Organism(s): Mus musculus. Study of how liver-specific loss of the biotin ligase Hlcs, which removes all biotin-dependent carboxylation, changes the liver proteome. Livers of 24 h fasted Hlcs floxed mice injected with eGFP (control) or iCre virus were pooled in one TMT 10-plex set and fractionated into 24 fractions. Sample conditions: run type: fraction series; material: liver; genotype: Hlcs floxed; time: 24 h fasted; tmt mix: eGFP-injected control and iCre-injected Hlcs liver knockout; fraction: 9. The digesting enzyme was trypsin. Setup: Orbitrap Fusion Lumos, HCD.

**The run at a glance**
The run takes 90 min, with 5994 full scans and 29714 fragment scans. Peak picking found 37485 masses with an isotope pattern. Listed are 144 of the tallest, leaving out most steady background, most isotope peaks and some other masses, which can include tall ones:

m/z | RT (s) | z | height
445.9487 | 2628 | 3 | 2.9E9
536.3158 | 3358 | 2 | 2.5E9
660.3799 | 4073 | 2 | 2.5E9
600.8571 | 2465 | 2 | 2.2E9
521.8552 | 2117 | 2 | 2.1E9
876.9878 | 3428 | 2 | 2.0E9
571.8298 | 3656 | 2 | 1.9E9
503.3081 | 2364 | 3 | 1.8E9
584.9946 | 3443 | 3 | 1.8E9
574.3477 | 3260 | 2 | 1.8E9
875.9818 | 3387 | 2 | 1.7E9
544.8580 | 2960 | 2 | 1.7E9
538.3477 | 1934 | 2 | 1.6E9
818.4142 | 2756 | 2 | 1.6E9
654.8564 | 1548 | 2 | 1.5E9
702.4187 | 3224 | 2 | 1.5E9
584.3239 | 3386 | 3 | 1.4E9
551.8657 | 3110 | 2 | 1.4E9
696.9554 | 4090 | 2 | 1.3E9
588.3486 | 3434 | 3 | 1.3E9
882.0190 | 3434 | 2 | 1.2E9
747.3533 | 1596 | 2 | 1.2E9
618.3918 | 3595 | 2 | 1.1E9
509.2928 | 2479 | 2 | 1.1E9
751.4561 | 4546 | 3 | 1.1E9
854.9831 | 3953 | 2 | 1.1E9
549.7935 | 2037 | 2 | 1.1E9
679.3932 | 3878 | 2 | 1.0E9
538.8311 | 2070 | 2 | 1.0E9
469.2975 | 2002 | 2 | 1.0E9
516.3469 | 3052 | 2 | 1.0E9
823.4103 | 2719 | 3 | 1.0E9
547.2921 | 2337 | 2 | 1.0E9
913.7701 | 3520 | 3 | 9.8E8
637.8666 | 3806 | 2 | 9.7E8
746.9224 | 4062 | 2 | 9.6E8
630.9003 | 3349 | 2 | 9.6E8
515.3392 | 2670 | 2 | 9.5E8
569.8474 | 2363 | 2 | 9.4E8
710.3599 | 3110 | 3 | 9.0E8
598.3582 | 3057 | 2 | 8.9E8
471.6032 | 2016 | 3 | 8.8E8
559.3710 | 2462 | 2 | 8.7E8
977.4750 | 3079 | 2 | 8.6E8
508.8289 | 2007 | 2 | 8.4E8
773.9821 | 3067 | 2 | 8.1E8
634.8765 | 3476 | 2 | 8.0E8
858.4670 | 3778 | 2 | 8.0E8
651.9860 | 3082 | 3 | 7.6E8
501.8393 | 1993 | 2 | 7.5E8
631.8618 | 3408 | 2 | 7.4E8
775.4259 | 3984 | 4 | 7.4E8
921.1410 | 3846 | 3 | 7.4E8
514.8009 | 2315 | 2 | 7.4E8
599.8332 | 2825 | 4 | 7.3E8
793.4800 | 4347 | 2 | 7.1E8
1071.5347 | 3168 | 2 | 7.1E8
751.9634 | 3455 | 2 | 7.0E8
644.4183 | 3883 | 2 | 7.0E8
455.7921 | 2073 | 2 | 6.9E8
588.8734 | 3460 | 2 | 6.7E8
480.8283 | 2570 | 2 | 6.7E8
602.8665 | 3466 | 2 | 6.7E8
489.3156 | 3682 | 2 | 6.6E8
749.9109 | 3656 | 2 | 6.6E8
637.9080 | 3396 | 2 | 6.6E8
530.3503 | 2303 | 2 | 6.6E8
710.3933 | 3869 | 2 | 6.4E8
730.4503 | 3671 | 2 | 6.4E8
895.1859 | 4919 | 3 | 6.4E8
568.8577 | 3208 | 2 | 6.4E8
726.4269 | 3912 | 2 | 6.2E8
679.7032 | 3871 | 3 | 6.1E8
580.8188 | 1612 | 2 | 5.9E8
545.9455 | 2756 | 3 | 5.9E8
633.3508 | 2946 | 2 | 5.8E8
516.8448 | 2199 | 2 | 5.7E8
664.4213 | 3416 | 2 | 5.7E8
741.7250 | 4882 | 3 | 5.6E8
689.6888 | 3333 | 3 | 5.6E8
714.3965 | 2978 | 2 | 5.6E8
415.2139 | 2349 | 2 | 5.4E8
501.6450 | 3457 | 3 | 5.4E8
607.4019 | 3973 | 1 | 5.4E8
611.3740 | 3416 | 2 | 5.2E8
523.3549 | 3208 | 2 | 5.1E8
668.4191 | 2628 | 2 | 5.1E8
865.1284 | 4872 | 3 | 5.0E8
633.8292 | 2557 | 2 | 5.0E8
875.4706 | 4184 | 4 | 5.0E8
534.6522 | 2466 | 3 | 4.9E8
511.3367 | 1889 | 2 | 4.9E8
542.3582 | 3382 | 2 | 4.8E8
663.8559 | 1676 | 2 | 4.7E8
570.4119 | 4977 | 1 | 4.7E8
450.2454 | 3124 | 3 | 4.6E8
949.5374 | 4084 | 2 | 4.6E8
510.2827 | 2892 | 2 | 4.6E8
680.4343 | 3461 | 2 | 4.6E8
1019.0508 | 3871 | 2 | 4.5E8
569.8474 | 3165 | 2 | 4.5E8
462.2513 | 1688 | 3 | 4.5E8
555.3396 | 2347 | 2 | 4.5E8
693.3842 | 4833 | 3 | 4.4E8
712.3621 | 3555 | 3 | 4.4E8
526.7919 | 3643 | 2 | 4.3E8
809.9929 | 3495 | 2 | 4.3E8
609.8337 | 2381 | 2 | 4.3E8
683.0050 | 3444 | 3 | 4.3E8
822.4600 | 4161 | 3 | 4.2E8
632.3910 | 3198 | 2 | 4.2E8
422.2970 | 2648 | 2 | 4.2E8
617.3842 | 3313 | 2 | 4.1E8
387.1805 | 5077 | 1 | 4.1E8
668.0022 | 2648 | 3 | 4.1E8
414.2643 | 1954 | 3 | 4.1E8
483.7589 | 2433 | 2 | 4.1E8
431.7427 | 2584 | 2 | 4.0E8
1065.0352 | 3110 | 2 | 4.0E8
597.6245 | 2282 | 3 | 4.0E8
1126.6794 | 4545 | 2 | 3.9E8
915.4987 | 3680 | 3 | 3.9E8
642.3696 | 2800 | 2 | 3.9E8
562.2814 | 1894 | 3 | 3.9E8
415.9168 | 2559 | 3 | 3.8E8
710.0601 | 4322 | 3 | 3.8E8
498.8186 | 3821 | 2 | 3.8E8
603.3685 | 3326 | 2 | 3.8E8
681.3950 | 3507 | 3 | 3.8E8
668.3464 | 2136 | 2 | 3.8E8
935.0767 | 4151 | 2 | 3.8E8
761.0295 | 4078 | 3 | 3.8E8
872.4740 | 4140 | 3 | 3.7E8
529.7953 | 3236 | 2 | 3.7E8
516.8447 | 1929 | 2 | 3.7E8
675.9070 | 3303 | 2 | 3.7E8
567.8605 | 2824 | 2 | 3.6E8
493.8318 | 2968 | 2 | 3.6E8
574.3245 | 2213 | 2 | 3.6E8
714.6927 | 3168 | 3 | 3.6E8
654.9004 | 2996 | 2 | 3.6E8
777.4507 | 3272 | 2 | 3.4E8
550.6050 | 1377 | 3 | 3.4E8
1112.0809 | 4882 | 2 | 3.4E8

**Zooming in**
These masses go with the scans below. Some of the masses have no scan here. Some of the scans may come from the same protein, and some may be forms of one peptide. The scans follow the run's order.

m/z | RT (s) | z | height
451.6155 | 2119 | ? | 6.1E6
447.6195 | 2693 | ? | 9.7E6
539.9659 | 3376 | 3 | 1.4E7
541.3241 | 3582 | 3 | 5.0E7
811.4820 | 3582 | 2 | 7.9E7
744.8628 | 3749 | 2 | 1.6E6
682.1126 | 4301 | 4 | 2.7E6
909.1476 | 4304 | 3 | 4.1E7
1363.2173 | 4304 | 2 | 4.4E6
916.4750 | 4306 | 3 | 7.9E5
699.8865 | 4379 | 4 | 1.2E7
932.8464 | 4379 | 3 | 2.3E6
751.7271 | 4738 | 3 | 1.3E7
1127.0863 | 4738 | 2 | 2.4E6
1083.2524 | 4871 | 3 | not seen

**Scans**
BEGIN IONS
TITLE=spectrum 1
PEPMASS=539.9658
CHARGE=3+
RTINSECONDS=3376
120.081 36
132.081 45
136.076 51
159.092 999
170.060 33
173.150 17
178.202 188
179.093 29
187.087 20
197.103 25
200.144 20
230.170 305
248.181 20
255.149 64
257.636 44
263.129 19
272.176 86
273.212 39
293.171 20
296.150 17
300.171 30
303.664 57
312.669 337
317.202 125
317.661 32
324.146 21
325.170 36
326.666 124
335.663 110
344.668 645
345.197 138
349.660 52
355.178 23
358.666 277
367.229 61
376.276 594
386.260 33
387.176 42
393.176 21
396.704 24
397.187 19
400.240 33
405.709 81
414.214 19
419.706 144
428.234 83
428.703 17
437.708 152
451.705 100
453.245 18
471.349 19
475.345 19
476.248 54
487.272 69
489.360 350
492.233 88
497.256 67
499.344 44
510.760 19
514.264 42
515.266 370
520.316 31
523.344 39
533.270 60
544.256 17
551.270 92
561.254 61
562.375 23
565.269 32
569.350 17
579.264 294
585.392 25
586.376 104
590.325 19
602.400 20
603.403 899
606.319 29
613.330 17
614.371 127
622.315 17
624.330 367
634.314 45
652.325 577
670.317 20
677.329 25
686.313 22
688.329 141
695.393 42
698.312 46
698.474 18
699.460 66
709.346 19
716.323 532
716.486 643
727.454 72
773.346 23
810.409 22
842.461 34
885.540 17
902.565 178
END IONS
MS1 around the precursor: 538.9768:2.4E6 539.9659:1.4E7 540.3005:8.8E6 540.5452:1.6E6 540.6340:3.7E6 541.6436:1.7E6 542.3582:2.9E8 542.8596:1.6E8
Sequence: [TMT6plex]-DM[Oxidation]SHWLNLK[TMT6plex]
ID confidence: firm
Matched peaks: 376.276 [y1]; 489.360 [y2]; 603.403 [y3]; 716.486 [y4]; 902.565 [y5]; 520.316 [y6(2+)]; 345.197 [b1]; 492.233 [b2]; 579.264 [b3]; 716.323 [b4]; 358.666 [b4(2+)]; 451.705 [b5(2+)]; 565.269 [b7(2+)]; 471.349 [y2-18]; 585.392 [y3-18]; 586.376 [y3-17]; 698.474 [y4-18]; 699.460 [y4-17]; 885.540 [y5-17]; 428.234 [b2-64]; 515.266 [b3-64]; 561.254 [b3-18]; 652.325 [b4-64]; 698.312 [b4-18]; 349.660 [b4-18(2+)]; 317.202 [a1]; 551.270 [a3]; 688.329 [a4]; 272.176 [int. WL-28]; 296.150 [int. HW-28]; 300.171 [int. WL]; 324.146 [int. HW]; 414.214 [int. WLN]; 159.092 [W immonium]; 230.170 [whole tag]

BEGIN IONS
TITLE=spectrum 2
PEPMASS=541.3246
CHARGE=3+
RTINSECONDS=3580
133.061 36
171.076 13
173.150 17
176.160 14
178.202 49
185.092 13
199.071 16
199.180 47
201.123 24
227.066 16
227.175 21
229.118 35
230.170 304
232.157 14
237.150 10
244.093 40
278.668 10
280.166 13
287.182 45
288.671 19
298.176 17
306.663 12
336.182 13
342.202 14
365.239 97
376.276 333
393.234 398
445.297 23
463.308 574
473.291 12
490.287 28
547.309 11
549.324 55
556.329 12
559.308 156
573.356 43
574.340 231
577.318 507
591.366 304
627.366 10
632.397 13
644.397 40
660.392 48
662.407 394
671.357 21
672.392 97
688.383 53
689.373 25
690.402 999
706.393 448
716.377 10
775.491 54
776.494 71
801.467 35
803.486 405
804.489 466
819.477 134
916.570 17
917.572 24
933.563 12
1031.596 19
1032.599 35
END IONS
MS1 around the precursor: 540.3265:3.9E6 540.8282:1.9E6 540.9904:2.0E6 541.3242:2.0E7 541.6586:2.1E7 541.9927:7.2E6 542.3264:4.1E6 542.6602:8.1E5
Sequence: [TMT6plex]-YPSIIIDQSK[TMT6plex]
ID confidence: firm
Matched peaks: 376.276 [y1]; 463.308 [y2]; 232.157 [y2(2+)]; 591.366 [y3]; 706.393 [y4]; 819.477 [y5]; 393.234 [b1]; 490.287 [b2]; 577.318 [b3]; 690.402 [b4]; 803.486 [b5]; 916.570 [b6]; 1031.596 [b7]; 445.297 [y2-18]; 573.356 [y3-18]; 574.340 [y3-17]; 287.182 [y3-18(2+)]; 688.383 [y4-18]; 689.373 [y4-17]; 801.467 [y5-18]; 559.308 [b3-18]; 672.392 [b4-18]; 365.239 [a1]; 549.324 [a3]; 662.407 [a4]; 775.491 [a5]; 185.092 [int. PS]; 199.180 [int. II-28]; 201.123 [int. SI]; 227.175 [int. II]; 229.118 [int. ID]; 244.093 [int. DQ]; 280.166 [int. PSI-18]; 298.176 [int. PSI]; 342.202 [int. IID]; 230.170 [whole tag]

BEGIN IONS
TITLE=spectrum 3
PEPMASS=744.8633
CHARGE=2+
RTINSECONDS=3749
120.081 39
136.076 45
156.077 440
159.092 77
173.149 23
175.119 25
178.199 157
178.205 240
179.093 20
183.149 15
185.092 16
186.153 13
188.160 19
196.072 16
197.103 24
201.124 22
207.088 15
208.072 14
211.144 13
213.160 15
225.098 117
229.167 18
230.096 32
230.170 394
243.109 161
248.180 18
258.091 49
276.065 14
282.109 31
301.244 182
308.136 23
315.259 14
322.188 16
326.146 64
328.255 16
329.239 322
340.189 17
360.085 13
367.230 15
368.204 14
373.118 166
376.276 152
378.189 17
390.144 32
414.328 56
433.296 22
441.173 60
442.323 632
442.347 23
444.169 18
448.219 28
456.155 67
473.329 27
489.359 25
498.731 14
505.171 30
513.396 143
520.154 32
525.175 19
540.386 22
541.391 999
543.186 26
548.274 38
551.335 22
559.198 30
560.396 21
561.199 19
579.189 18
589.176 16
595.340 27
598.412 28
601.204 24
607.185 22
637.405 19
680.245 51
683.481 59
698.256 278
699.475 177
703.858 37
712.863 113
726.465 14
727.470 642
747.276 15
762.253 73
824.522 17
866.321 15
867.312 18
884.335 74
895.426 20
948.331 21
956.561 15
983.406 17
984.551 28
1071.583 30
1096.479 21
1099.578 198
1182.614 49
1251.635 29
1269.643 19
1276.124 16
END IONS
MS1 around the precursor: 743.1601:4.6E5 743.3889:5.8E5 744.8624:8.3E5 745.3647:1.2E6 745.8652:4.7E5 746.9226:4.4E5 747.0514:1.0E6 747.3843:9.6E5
Sequence: [TMT6plex]-VLVWPC[Carbamidomethyl]DM[Oxidation]SH
ID confidence: firm
Matched peaks: 156.077 [y1]; 243.109 [y2]; 390.144 [y3]; 505.171 [y4]; 762.253 [y6]; 948.331 [y7]; 329.239 [b1]; 442.323 [b2]; 541.391 [b3]; 727.470 [b4]; 824.522 [b5]; 984.551 [b6]; 1099.578 [b7]; 225.098 [y2-18]; 326.146 [y3-64]; 441.173 [y4-64]; 601.204 [y5-64]; 698.256 [y6-64]; 884.335 [y7-64]; 983.406 [y8-64]; 1182.614 [b8-64]; 1269.643 [b9-64]; 301.244 [a1]; 414.328 [a2]; 513.396 [a3]; 699.475 [a4]; 956.561 [a6]; 1071.583 [a7]; 712.863 [prec-64(2+)]; 213.160 [int. LV]; 230.096 [int. PC[Carbamidomethyl]-28]; 258.091 [int. PC[Carbamidomethyl]]; 276.065 [int. C[Carbamidomethyl]D]; 373.118 [int. PC[Carbamidomethyl]D]; 444.169 [int. WPC[Carbamidomethyl]]; 520.154 [int. PC[Carbamidomethyl]DM[Oxidation]]; 559.198 [int. WPC[Carbamidomethyl]D]; 607.185 [int. PC[Carbamidomethyl]DM[Oxidation]S]; 159.092 [W immonium]; 230.170 [whole tag]

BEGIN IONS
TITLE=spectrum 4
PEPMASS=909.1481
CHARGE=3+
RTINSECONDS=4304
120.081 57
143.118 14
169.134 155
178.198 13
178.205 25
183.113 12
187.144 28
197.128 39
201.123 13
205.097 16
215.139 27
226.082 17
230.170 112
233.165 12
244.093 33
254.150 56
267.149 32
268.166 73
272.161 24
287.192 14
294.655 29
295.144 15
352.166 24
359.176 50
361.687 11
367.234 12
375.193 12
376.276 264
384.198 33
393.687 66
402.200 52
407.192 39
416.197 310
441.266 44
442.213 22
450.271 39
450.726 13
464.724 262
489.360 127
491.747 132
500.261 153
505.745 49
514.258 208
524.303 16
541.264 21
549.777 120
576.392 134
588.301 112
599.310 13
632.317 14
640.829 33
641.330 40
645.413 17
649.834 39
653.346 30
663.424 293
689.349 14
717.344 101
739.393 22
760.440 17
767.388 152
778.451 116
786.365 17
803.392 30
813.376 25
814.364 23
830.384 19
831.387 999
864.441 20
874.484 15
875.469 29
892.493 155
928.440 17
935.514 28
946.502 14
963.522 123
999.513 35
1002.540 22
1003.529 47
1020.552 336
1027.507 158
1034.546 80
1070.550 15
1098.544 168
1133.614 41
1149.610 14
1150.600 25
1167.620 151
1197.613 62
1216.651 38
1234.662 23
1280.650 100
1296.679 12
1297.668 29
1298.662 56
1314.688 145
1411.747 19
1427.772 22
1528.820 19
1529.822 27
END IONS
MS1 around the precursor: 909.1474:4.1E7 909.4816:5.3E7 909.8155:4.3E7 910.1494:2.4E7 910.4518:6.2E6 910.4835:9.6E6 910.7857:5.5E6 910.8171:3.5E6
Sequence: [TMT6plex]-GPGM[Oxidation]ENPVAVTIFFGANDSSLK[TMT6plex]
ID confidence: firm
Matched peaks: 376.276 [y1]; 489.360 [y2]; 576.392 [y3]; 663.424 [y4]; 778.451 [y5]; 892.493 [y6]; 963.522 [y7]; 1020.552 [y8]; 1167.620 [y9]; 1314.688 [y10]; 1427.772 [y11]; 1528.820 [y12]; 287.192 [b1]; 441.266 [b3]; 588.301 [b4]; 717.344 [b5]; 831.387 [b6]; 928.440 [b7]; 1027.507 [b8]; 1098.544 [b9]; 1197.613 [b10]; 1298.662 [b11]; 1411.747 [b12]; 645.413 [y4-18]; 760.440 [y5-18]; 874.484 [y6-18]; 875.469 [y6-17]; 946.502 [y7-17]; 1002.540 [y8-18]; 1003.529 [y8-17]; 1149.610 [y9-18]; 1150.600 [y9-17]; 1296.679 [y10-18]; 1297.668 [y10-17]; 524.303 [b4-64]; 653.346 [b5-64]; 767.388 [b6-64]; 813.376 [b6-18]; 814.364 [b6-17]; 864.441 [b7-64]; 1034.546 [b9-64]; 1133.614 [b10-64]; 1234.662 [b11-64]; 1280.650 [b11-18]; 689.349 [a5]; 803.392 [a6]; 999.513 [a8]; 1070.550 [a9]; 169.134 [int. PV-28]; 183.113 [int. VT-18]; 187.144 [int. TI-28]; 197.128 [int. PV]; 201.123 [int. VT]; 205.097 [int. FG]; 215.139 [int. TI]; 226.082 [int. EN-18]; 244.093 [int. EN]; 254.150 [int. AVT-18]; 267.149 [int. FF-28]; 268.166 [int. PVA]; 272.161 [int. AVT]; 295.144 [int. FF]; 352.166 [int. FFG]; 367.234 [int. PVAV]; 120.081 [F immonium]; 230.170 [whole tag]; 1529.822 [y12 isotope]

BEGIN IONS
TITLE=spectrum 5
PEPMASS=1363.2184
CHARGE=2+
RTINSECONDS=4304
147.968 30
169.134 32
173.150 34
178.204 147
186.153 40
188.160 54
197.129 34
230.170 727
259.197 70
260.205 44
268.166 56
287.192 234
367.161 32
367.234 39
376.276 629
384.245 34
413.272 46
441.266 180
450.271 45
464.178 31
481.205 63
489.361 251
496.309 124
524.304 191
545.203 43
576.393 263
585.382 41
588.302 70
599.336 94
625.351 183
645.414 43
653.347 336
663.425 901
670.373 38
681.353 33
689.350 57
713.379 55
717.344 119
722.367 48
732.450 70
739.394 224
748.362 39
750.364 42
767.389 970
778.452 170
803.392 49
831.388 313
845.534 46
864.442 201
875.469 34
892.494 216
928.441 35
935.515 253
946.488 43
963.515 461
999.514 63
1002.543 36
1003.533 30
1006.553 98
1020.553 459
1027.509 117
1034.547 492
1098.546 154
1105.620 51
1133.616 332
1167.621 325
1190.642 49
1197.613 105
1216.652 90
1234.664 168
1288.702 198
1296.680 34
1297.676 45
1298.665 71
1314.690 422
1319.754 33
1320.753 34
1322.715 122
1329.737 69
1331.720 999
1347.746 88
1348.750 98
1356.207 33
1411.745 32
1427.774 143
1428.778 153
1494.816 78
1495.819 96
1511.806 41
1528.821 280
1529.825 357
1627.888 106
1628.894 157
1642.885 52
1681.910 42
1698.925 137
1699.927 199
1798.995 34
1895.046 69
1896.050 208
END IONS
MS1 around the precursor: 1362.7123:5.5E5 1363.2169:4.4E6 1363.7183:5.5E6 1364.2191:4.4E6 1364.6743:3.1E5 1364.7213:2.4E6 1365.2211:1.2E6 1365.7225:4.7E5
The same neutral mass as scan 4, at another charge and at about the same time. Shared peaks include that scan's y4, y5, y6, y8, y9, y10, y11 and y12.
Sequence: [TMT6plex]-GPGM[Oxidation]ENPVAVTIFFGANDSSLK[TMT6plex]
ID confidence: firm
Matched peaks: 376.276 [y1]; 489.361 [y2]; 576.393 [y3]; 663.425 [y4]; 778.452 [y5]; 892.494 [y6]; 1020.553 [y8]; 1167.621 [y9]; 1314.690 [y10]; 1427.774 [y11]; 1528.821 [y12]; 1627.888 [y13]; 1698.925 [y14]; 1895.046 [y16]; 287.192 [b1]; 384.245 [b2]; 441.266 [b3]; 588.302 [b4]; 717.344 [b5]; 831.388 [b6]; 928.441 [b7]; 1027.509 [b8]; 1098.546 [b9]; 1197.613 [b10]; 1298.665 [b11]; 1411.745 [b12]; 645.414 [y4-18]; 875.469 [y6-17]; 1002.543 [y8-18]; 1003.533 [y8-17]; 1296.680 [y10-18]; 1511.806 [y12-17]; 1681.910 [y14-17]; 524.304 [b4-64]; 653.347 [b5-64]; 767.389 [b6-64]; 864.442 [b7-64]; 963.515 [b8-64]; 1034.547 [b9-64]; 1133.616 [b10-64]; 1234.664 [b11-64]; 1347.746 [b12-64]; 1494.816 [b13-64]; 259.197 [a1]; 413.272 [a3]; 689.350 [a5]; 803.392 [a6]; 999.514 [a8]; 169.134 [int. PV-28]; 197.129 [int. PV]; 268.166 [int. PVA]; 367.234 [int. PVAV]; 545.203 [int. PGM[Oxidation]EN]; 230.170 [whole tag]; 1297.676 [y10-18 isotope]; 1348.750 [b12-64 isotope]; 1428.778 [y11 isotope]; 1495.819 [b13-64 isotope]; 1529.825 [y12 isotope]; 1628.894 [y13 isotope]; 1699.927 [y14 isotope]

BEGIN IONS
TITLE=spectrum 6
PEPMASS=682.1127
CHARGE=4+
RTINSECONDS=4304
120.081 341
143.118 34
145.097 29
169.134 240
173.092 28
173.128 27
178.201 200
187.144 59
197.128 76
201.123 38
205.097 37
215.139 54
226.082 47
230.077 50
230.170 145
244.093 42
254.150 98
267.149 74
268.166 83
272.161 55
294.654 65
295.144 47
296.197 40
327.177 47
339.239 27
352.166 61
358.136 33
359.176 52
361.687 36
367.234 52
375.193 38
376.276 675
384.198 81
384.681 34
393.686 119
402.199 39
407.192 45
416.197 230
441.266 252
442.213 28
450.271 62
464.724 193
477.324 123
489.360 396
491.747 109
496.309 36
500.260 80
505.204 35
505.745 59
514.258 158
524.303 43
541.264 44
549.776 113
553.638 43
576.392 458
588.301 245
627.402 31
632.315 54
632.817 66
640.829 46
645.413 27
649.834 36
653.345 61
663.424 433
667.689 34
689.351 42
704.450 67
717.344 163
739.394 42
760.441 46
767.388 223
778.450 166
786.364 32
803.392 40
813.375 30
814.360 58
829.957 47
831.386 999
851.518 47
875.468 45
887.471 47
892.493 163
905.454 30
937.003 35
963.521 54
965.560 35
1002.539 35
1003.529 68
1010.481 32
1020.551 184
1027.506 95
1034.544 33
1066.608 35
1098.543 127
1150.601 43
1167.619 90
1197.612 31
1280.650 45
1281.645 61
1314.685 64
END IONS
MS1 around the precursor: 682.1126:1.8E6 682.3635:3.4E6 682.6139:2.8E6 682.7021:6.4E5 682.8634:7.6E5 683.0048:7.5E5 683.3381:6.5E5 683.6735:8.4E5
The same neutral mass as scan 5, in a different charge state and at about the same time. The peaks in common include that scan's y2, y3, y4, y5, y6, y8, y9 and y10.
Sequence: [TMT6plex]-GPGM[Oxidation]ENPVAVTIFFGANDSSLK[TMT6plex]
ID confidence: firm
Matched peaks: 376.276 [y1]; 489.360 [y2]; 576.392 [y3]; 663.424 [y4]; 778.450 [y5]; 892.493 [y6]; 963.521 [y7]; 1020.551 [y8]; 1167.619 [y9]; 1314.685 [y10]; 441.266 [b3]; 588.301 [b4]; 717.344 [b5]; 831.386 [b6]; 1027.506 [b8]; 1098.543 [b9]; 1197.612 [b10]; 645.413 [y4-18]; 760.441 [y5-18]; 875.468 [y6-17]; 1002.539 [y8-18]; 1003.529 [y8-17]; 1150.601 [y9-17]; 524.303 [b4-64]; 653.345 [b5-64]; 767.388 [b6-64]; 813.375 [b6-18]; 814.360 [b6-17]; 1010.481 [b8-17]; 1034.544 [b9-64]; 1280.650 [b11-18]; 1281.645 [b11-17]; 689.351 [a5]; 803.392 [a6]; 169.134 [int. PV-28]; 173.128 [int. VT-28]; 187.144 [int. TI-28]; 197.128 [int. PV]; 201.123 [int. VT]; 205.097 [int. FG]; 215.139 [int. TI]; 226.082 [int. EN-18]; 230.077 [int. ND]; 244.093 [int. EN]; 254.150 [int. AVT-18]; 267.149 [int. FF-28]; 268.166 [int. PVA]; 272.161 [int. AVT]; 295.144 [int. FF]; 352.166 [int. FFG]; 358.136 [int. GAND]; 367.234 [int. PVAV]; 120.081 [F immonium]; 230.170 [whole tag]

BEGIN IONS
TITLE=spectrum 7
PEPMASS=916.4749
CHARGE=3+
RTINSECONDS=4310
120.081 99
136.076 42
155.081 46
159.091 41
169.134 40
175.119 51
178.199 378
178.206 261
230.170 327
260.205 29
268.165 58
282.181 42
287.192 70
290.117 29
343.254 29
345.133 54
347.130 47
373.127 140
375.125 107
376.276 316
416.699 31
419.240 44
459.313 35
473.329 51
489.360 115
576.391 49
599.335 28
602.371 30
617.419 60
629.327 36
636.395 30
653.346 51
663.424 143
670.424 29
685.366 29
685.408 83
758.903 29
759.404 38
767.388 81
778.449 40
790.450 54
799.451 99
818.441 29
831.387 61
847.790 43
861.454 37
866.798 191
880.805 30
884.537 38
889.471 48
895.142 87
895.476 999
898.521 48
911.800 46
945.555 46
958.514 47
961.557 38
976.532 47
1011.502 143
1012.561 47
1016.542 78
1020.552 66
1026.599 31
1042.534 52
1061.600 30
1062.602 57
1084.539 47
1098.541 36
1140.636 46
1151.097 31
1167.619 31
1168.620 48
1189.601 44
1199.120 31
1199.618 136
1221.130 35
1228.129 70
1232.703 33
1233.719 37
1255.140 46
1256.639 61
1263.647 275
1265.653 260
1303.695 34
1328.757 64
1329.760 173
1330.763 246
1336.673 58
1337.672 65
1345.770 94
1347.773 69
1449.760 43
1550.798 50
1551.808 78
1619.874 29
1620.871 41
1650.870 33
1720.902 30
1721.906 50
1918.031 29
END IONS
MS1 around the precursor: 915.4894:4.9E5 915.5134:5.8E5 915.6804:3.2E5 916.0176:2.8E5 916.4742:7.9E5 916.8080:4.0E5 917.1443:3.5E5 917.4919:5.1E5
Compared with scan 4, the neutral mass is about 21.98 Da heavier. The peaks in common include that scan's b1, b6, b9, y1, y2, y3 and y4. Shifted by that mass: that scan's y8 to 1042.534, y9 to 1189.601, y10 to 1336.673, y11 to 1449.760, y12 to 1550.798.
Sequence: [TMT6plex]-GPGM[Oxidation]ENPVAVTIFFGANDSSLK[TMT6plex] with a sodium ion in place of a proton (+21.982 Da) (unlocalised)
ID confidence: fair
Runners-up: [TMT6plex]-GP[Oxidation]GMENPVAVTIFFGANDSSLK[TMT6plex] + a sodium ion in place of a proton (+21.982 Da) (site open), speculative
Matched peaks for the leading candidate: 376.276 [y1]; 489.360 [y2]; 576.391 [y3]; 663.424 [y4]; 1042.534 [y8]; 1189.601 [y9]; 1336.673 [y10]; 1449.760 [y11]; 1550.798 [y12]; 1720.902 [y14]; 287.192 [b1]; 831.387 [b6]; 1098.541 [b9]; 767.388 [y12-17(2+)]; 653.346 [b5-64]; 895.142 [prec-64(3+)]; 120.081 [F immonium]; 230.170 [whole tag]; 1337.672 [y10 isotope]; 1551.808 [y12 isotope]; 1721.906 [y14 isotope]

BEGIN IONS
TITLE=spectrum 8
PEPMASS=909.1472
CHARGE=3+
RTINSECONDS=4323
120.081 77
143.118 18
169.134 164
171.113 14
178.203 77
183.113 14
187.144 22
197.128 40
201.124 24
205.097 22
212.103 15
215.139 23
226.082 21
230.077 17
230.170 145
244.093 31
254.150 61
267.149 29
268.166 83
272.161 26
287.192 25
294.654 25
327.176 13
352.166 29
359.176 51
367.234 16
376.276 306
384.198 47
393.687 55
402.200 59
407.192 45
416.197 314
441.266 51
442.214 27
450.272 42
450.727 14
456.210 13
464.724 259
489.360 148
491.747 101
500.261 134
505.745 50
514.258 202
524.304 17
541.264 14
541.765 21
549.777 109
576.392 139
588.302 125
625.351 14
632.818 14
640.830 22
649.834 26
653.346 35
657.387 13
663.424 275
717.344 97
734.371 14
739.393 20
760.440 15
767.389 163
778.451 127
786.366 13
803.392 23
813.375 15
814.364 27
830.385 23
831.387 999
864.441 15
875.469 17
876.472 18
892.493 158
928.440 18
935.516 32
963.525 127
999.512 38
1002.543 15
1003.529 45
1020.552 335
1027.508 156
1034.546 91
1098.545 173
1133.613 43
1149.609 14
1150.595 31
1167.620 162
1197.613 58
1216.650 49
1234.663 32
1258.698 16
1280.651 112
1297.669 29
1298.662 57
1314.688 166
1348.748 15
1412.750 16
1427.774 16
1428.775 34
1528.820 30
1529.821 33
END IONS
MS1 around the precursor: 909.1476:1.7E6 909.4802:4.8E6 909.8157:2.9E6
Same neutral mass as scan 6, in a different charge state and at about the same time. The peaks in common include that scan's y3, y4, y5, y6, y7, y8, y9 and y10.
Sequence: [TMT6plex]-GPGM[Oxidation]ENPVAVTIFFGANDSSLK[TMT6plex]
ID confidence: firm
Matched peaks: 376.276 [y1]; 489.360 [y2]; 576.392 [y3]; 663.424 [y4]; 778.451 [y5]; 892.493 [y6]; 963.525 [y7]; 1020.552 [y8]; 1167.620 [y9]; 1314.688 [y10]; 1427.774 [y11]; 1528.820 [y12]; 287.192 [b1]; 441.266 [b3]; 588.302 [b4]; 717.344 [b5]; 831.387 [b6]; 928.440 [b7]; 1027.508 [b8]; 1098.545 [b9]; 1197.613 [b10]; 1298.662 [b11]; 760.440 [y5-18]; 875.469 [y6-17]; 1002.543 [y8-18]; 1003.529 [y8-17]; 1149.609 [y9-18]; 1150.595 [y9-17]; 1297.669 [y10-17]; 524.304 [b4-64]; 653.346 [b5-64]; 767.389 [b6-64]; 813.375 [b6-18]; 814.364 [b6-17]; 864.441 [b7-64]; 1034.546 [b9-64]; 1133.613 [b10-64]; 1234.663 [b11-64]; 1280.651 [b11-18]; 803.392 [a6]; 999.512 [a8]; 143.118 [int. VA-28]; 169.134 [int. PV-28]; 171.113 [int. VA]; 183.113 [int. VT-18]; 187.144 [int. TI-28]; 197.128 [int. PV]; 201.124 [int. VT]; 205.097 [int. FG]; 212.103 [int. NP]; 215.139 [int. TI]; 226.082 [int. EN-18]; 230.077 [int. ND]; 244.093 [int. EN]; 254.150 [int. AVT-18]; 268.166 [int. PVA]; 272.161 [int. AVT]; 352.166 [int. FFG]; 367.234 [int. PVAV]; 120.081 [F immonium]; 230.170 [whole tag]; 876.472 [y6-17 isotope]; 1529.821 [y12 isotope]

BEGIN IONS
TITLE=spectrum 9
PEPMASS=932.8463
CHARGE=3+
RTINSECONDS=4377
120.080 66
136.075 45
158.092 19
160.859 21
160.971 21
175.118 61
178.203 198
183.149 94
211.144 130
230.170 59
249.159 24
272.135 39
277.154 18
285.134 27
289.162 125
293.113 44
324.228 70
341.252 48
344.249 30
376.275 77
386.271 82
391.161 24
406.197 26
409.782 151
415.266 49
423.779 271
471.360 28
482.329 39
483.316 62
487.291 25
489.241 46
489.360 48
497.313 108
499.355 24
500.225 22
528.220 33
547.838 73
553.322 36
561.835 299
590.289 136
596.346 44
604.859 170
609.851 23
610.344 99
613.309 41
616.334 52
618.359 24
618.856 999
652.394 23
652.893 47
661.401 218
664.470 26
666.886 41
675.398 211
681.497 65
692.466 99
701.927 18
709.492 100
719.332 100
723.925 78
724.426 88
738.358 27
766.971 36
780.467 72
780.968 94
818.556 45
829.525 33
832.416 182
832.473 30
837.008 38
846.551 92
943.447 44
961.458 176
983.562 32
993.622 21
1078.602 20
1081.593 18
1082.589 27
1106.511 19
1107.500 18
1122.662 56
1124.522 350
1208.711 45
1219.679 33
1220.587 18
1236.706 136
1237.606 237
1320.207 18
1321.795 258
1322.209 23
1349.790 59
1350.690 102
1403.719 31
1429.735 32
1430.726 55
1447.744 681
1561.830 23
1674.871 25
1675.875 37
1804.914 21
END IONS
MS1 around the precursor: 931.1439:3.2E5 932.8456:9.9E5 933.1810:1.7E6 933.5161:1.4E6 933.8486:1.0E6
Sequence: [TMT6plex]-RIPLHFENIPLLYEIETAENR
ID confidence: firm
Matched peaks: 175.118 [y1]; 289.162 [y2]; 489.241 [y4]; 590.289 [y5]; 719.332 [y6]; 832.416 [y7]; 961.458 [y8]; 1124.522 [y9]; 1237.606 [y10]; 1350.690 [y11]; 1447.744 [y12]; 1674.871 [y14]; 386.271 [b1]; 499.355 [b2]; 709.492 [b4]; 846.551 [b5]; 423.779 [b5(2+)]; 993.622 [b6]; 497.313 [b6(2+)]; 1122.662 [b7]; 561.835 [b7(2+)]; 1236.706 [b8]; 618.856 [b8(2+)]; 1349.790 [b9]; 675.398 [b9(2+)]; 723.925 [b10(2+)]; 780.467 [b11(2+)]; 837.008 [b12(2+)]; 158.092 [y1-17]; 272.135 [y2-17]; 943.447 [y8-18]; 1106.511 [y9-18]; 1107.500 [y9-17]; 1220.587 [y10-17]; 1429.735 [y12-18]; 1430.726 [y12-17]; 482.329 [b2-17]; 692.466 [b4-17]; 829.525 [b5-17]; 415.266 [b5-17(2+)]; 553.322 [b7-17(2+)]; 1219.679 [b8-17]; 609.851 [b8-18(2+)]; 610.344 [b8-17(2+)]; 666.886 [b9-17(2+)]; 471.360 [a2]; 681.497 [a4]; 818.556 [a5]; 1208.711 [a8]; 1321.795 [a9]; 183.149 [int. IP-28]; 211.144 [int. IP]; 249.159 [int. LY-28]; 277.154 [int. LY]; 285.134 [int. HF]; 293.113 [int. YE]; 324.228 [int. IPL]; 391.161 [int. FEN]; 406.197 [int. LYE]; 487.291 [int. PLLY]; 528.220 [int. HFEN]; 616.334 [int. PLLYE]; 738.358 [int. PLHFEN]; 120.080 [F immonium]; 136.075 [Y immonium]; 230.170 [whole tag]; 724.426 [b10(2+) isotope]; 780.968 [b11(2+) isotope]; 1675.875 [y14 isotope]

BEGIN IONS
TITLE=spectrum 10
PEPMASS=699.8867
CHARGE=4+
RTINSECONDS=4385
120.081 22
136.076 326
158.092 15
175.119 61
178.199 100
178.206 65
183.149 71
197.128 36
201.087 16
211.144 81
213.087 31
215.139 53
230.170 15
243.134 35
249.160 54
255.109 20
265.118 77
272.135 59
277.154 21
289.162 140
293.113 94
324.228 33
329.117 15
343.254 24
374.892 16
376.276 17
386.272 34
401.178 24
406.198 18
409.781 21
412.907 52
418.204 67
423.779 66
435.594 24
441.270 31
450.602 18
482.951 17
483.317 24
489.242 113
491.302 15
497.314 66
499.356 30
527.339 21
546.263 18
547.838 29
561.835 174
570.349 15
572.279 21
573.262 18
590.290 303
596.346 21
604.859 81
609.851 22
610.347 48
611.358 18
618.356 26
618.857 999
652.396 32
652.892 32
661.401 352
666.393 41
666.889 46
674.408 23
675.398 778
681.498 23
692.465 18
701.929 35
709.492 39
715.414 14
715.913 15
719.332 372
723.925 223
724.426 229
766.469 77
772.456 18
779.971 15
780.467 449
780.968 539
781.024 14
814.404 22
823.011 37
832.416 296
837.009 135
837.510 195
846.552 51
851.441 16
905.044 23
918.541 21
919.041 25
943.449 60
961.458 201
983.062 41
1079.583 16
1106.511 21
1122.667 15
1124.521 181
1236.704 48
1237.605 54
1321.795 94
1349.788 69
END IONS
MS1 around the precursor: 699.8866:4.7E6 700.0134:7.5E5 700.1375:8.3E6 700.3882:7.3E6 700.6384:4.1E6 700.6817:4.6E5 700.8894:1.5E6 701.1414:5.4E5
The same neutral mass as scan 9, at another charge and at about the same time. Recurring here: that scan's y2, y4, y5, y6, y7, y8, y9 and y10.
Sequence: [TMT6plex]-RIPLHFENIPLLYEIETAENR
ID confidence: firm
Matched peaks: 175.119 [y1]; 289.162 [y2]; 418.204 [y3]; 489.242 [y4]; 590.290 [y5]; 719.332 [y6]; 832.416 [y7]; 961.458 [y8]; 1124.521 [y9]; 1237.605 [y10]; 386.272 [b1]; 499.356 [b2]; 709.492 [b4]; 846.552 [b5]; 423.779 [b5(2+)]; 497.314 [b6(2+)]; 1122.667 [b7]; 561.835 [b7(2+)]; 374.892 [b7(3+)]; 1236.704 [b8]; 618.857 [b8(2+)]; 412.907 [b8(3+)]; 1349.788 [b9]; 675.398 [b9(2+)]; 450.602 [b9(3+)]; 723.925 [b10(2+)]; 482.951 [b10(3+)]; 780.467 [b11(2+)]; 837.009 [b12(2+)]; 918.541 [b13(2+)]; 983.062 [b14(2+)]; 158.092 [y1-17]; 272.135 [y2-17]; 401.178 [y3-17]; 572.279 [y5-18]; 573.262 [y5-17]; 814.404 [y7-18]; 943.449 [y8-18]; 1106.511 [y9-18]; 692.465 [b4-17]; 609.851 [b8-18(2+)]; 610.347 [b8-17(2+)]; 666.393 [b9-18(2+)]; 666.889 [b9-17(2+)]; 715.414 [b10-17(2+)]; 681.498 [a4]; 1321.795 [a9]; 183.149 [int. IP-28]; 201.087 [int. AE]; 211.144 [int. IP]; 215.139 [int. EI-28]; 243.134 [int. EI]; 249.160 [int. LY-28]; 265.118 [int. YE-28]; 277.154 [int. LY]; 293.113 [int. YE]; 324.228 [int. IPL]; 406.198 [int. LYE]; 120.081 [F immonium]; 136.076 [Y immonium]; 230.170 [whole tag]; 715.913 [b10-17(2+) isotope]; 724.426 [b10(2+) isotope]; 780.968 [b11(2+) isotope]; 837.510 [b12(2+) isotope]; 919.041 [b13(2+) isotope]

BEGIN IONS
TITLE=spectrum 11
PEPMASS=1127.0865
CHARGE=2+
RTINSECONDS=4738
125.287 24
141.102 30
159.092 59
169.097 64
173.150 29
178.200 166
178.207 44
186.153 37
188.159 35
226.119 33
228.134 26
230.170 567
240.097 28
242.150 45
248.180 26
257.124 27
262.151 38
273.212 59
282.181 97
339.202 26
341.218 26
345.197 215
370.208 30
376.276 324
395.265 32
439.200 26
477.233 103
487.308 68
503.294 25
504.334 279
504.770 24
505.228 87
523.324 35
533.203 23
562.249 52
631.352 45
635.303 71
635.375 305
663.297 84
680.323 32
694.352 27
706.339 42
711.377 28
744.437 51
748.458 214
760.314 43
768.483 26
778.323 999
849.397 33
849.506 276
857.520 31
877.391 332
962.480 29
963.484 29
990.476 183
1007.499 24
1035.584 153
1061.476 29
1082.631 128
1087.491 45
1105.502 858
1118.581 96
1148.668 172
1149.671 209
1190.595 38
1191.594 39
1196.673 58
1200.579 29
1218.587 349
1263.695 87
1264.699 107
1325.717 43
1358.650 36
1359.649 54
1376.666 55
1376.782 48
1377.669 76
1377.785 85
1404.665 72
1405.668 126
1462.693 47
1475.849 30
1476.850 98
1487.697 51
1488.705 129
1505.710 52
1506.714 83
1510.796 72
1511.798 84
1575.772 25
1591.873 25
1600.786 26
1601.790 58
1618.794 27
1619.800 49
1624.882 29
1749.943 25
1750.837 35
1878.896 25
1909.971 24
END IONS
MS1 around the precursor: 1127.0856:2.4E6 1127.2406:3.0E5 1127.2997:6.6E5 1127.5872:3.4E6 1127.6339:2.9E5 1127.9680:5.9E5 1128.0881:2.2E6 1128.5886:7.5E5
Sequence: [TMT6plex]-DC[Carbamidomethyl]GTDVLDLWTLMQK[TMT6plex]
ID confidence: firm
Matched peaks: 376.276 [y1]; 504.334 [y2]; 635.375 [y3]; 748.458 [y4]; 849.506 [y5]; 1035.584 [y6]; 1148.668 [y7]; 1263.695 [y8]; 1376.782 [y9]; 1475.849 [y10]; 345.197 [b1]; 505.228 [b2]; 562.249 [b3]; 663.297 [b4]; 778.323 [b5]; 877.391 [b6]; 990.476 [b7]; 1105.502 [b8]; 1218.587 [b9]; 1404.665 [b10]; 1505.710 [b11]; 1618.794 [b12]; 487.308 [y2-17]; 760.314 [b5-18]; 1087.491 [b8-18]; 1200.579 [b9-18]; 1487.697 [b11-18]; 1600.786 [b12-18]; 477.233 [a2]; 635.303 [a4]; 849.397 [a6]; 962.480 [a7]; 1190.595 [a9]; 1376.666 [a10]; 1118.581 [prec-17(2+)]; 159.092 [W immonium]; 230.170 [whole tag]; 963.484 [a7 isotope]; 1149.671 [y7 isotope]; 1191.594 [a9 isotope]; 1264.699 [y8 isotope]; 1377.669 [a10 isotope]; 1506.714 [b11 isotope]; 1619.800 [b12 isotope]

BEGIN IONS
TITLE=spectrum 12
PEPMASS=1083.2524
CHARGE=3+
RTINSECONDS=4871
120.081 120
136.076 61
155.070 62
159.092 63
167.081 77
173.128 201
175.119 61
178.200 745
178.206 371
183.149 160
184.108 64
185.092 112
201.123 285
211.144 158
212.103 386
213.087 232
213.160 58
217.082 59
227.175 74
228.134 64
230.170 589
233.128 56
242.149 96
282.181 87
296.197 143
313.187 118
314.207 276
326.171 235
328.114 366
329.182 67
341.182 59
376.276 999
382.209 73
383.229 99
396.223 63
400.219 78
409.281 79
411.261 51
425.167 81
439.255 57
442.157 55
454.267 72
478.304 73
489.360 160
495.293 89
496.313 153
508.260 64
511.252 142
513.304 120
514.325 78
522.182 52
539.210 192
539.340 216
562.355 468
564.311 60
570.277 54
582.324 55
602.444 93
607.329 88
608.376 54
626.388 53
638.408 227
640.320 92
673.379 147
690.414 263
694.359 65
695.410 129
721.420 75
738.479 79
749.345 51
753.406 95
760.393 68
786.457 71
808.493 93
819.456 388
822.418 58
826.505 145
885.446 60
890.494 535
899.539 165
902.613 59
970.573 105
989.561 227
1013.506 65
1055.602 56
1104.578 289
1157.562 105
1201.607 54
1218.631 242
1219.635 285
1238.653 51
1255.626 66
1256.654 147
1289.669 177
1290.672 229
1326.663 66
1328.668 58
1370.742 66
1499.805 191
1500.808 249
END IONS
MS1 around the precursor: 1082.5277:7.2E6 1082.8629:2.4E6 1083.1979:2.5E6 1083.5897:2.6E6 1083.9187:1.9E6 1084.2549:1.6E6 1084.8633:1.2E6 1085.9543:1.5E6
Sequence: TVLLSIQALLSAPNPDDPLANDVAEQWK[TMT6plex]
ID confidence: firm
Matched peaks: 376.276 [y1]; 562.355 [y2]; 690.414 [y3]; 819.456 [y4]; 890.494 [y5]; 989.561 [y6]; 1218.631 [y8]; 1289.669 [y9]; 1499.805 [y11]; 201.123 [b2]; 314.207 [b3]; 514.325 [b5]; 826.505 [b8]; 1201.607 [y8-17]; 296.197 [b3-18]; 409.281 [b4-18]; 496.313 [b5-18]; 808.493 [b8-18]; 173.128 [a2]; 282.181 [int. PLA]; 313.187 [int. IQA]; 326.171 [int. DPL]; 328.114 [int. PDD]; 329.182 [int. SIQ]; 396.223 [int. PLAN]; 400.219 [int. SIQA]; 425.167 [int. PDDP]; 442.157 [int. NPDD]; 511.252 [int. PLAND]; 539.210 [int. PNPDD]; 159.092 [W immonium]; 230.170 [whole tag]; 1219.635 [y8 isotope]; 1290.672 [y9 isotope]; 1500.808 [y11 isotope]

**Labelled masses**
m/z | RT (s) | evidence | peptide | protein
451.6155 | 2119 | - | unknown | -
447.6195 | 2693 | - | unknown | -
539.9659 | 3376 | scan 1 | [TMT6plex]-DM[Oxidation]SHWLNLK[TMT6plex] | Ugt2a3
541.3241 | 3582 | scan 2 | [TMT6plex]-YPSIIIDQSK[TMT6plex] | Ugt2a3
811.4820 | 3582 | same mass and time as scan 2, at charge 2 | [TMT6plex]-YPSIIIDQSK[TMT6plex] | Ugt2a3
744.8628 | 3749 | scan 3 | [TMT6plex]-VLVWPC[Carbamidomethyl]DM[Oxidation]SH | Ugt2a3
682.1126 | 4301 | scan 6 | [TMT6plex]-GPGM[Oxidation]ENPVAVTIFFGANDSSLK[TMT6plex] | Iah1
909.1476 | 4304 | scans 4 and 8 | [TMT6plex]-GPGM[Oxidation]ENPVAVTIFFGANDSSLK[TMT6plex] | Iah1
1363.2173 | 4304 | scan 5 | [TMT6plex]-GPGM[Oxidation]ENPVAVTIFFGANDSSLK[TMT6plex] | Iah1
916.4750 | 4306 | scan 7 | [TMT6plex]-GPGM[Oxidation]ENPVAVTIFFGANDSSLK[TMT6plex] + a sodium ion in place of a proton (+21.982 Da) (site open) (site uncertain) | Iah1
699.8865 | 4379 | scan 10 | [TMT6plex]-RIPLHFENIPLLYEIETAENR | Ugt2a3
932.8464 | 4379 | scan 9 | [TMT6plex]-RIPLHFENIPLLYEIETAENR | Ugt2a3
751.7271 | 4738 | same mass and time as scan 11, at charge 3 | [TMT6plex]-DC[Carbamidomethyl]GTDVLDLWTLMQK[TMT6plex] | Iah1
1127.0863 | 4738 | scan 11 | [TMT6plex]-DC[Carbamidomethyl]GTDVLDLWTLMQK[TMT6plex] | Iah1
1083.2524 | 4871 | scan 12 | TVLLSIQALLSAPNPDDPLANDVAEQWK[TMT6plex] | Ube2n

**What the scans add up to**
- Scans 1, 2, 3, 9 and 10: 4 peptides of UDP-glucuronosyltransferase 2A3 (Ugt2a3, Q8BWQ1). These scans cover residues 26-40 and 58-88 of its 534 residues.
- Scans 4, 5, 6, 7, 8 and 11: 2 peptides of Isoamyl acetate-hydrolyzing esterase 1 homolog (Iah1, Q9DB29). These scans cover residues 73-94 and 172-186 of its 249 residues.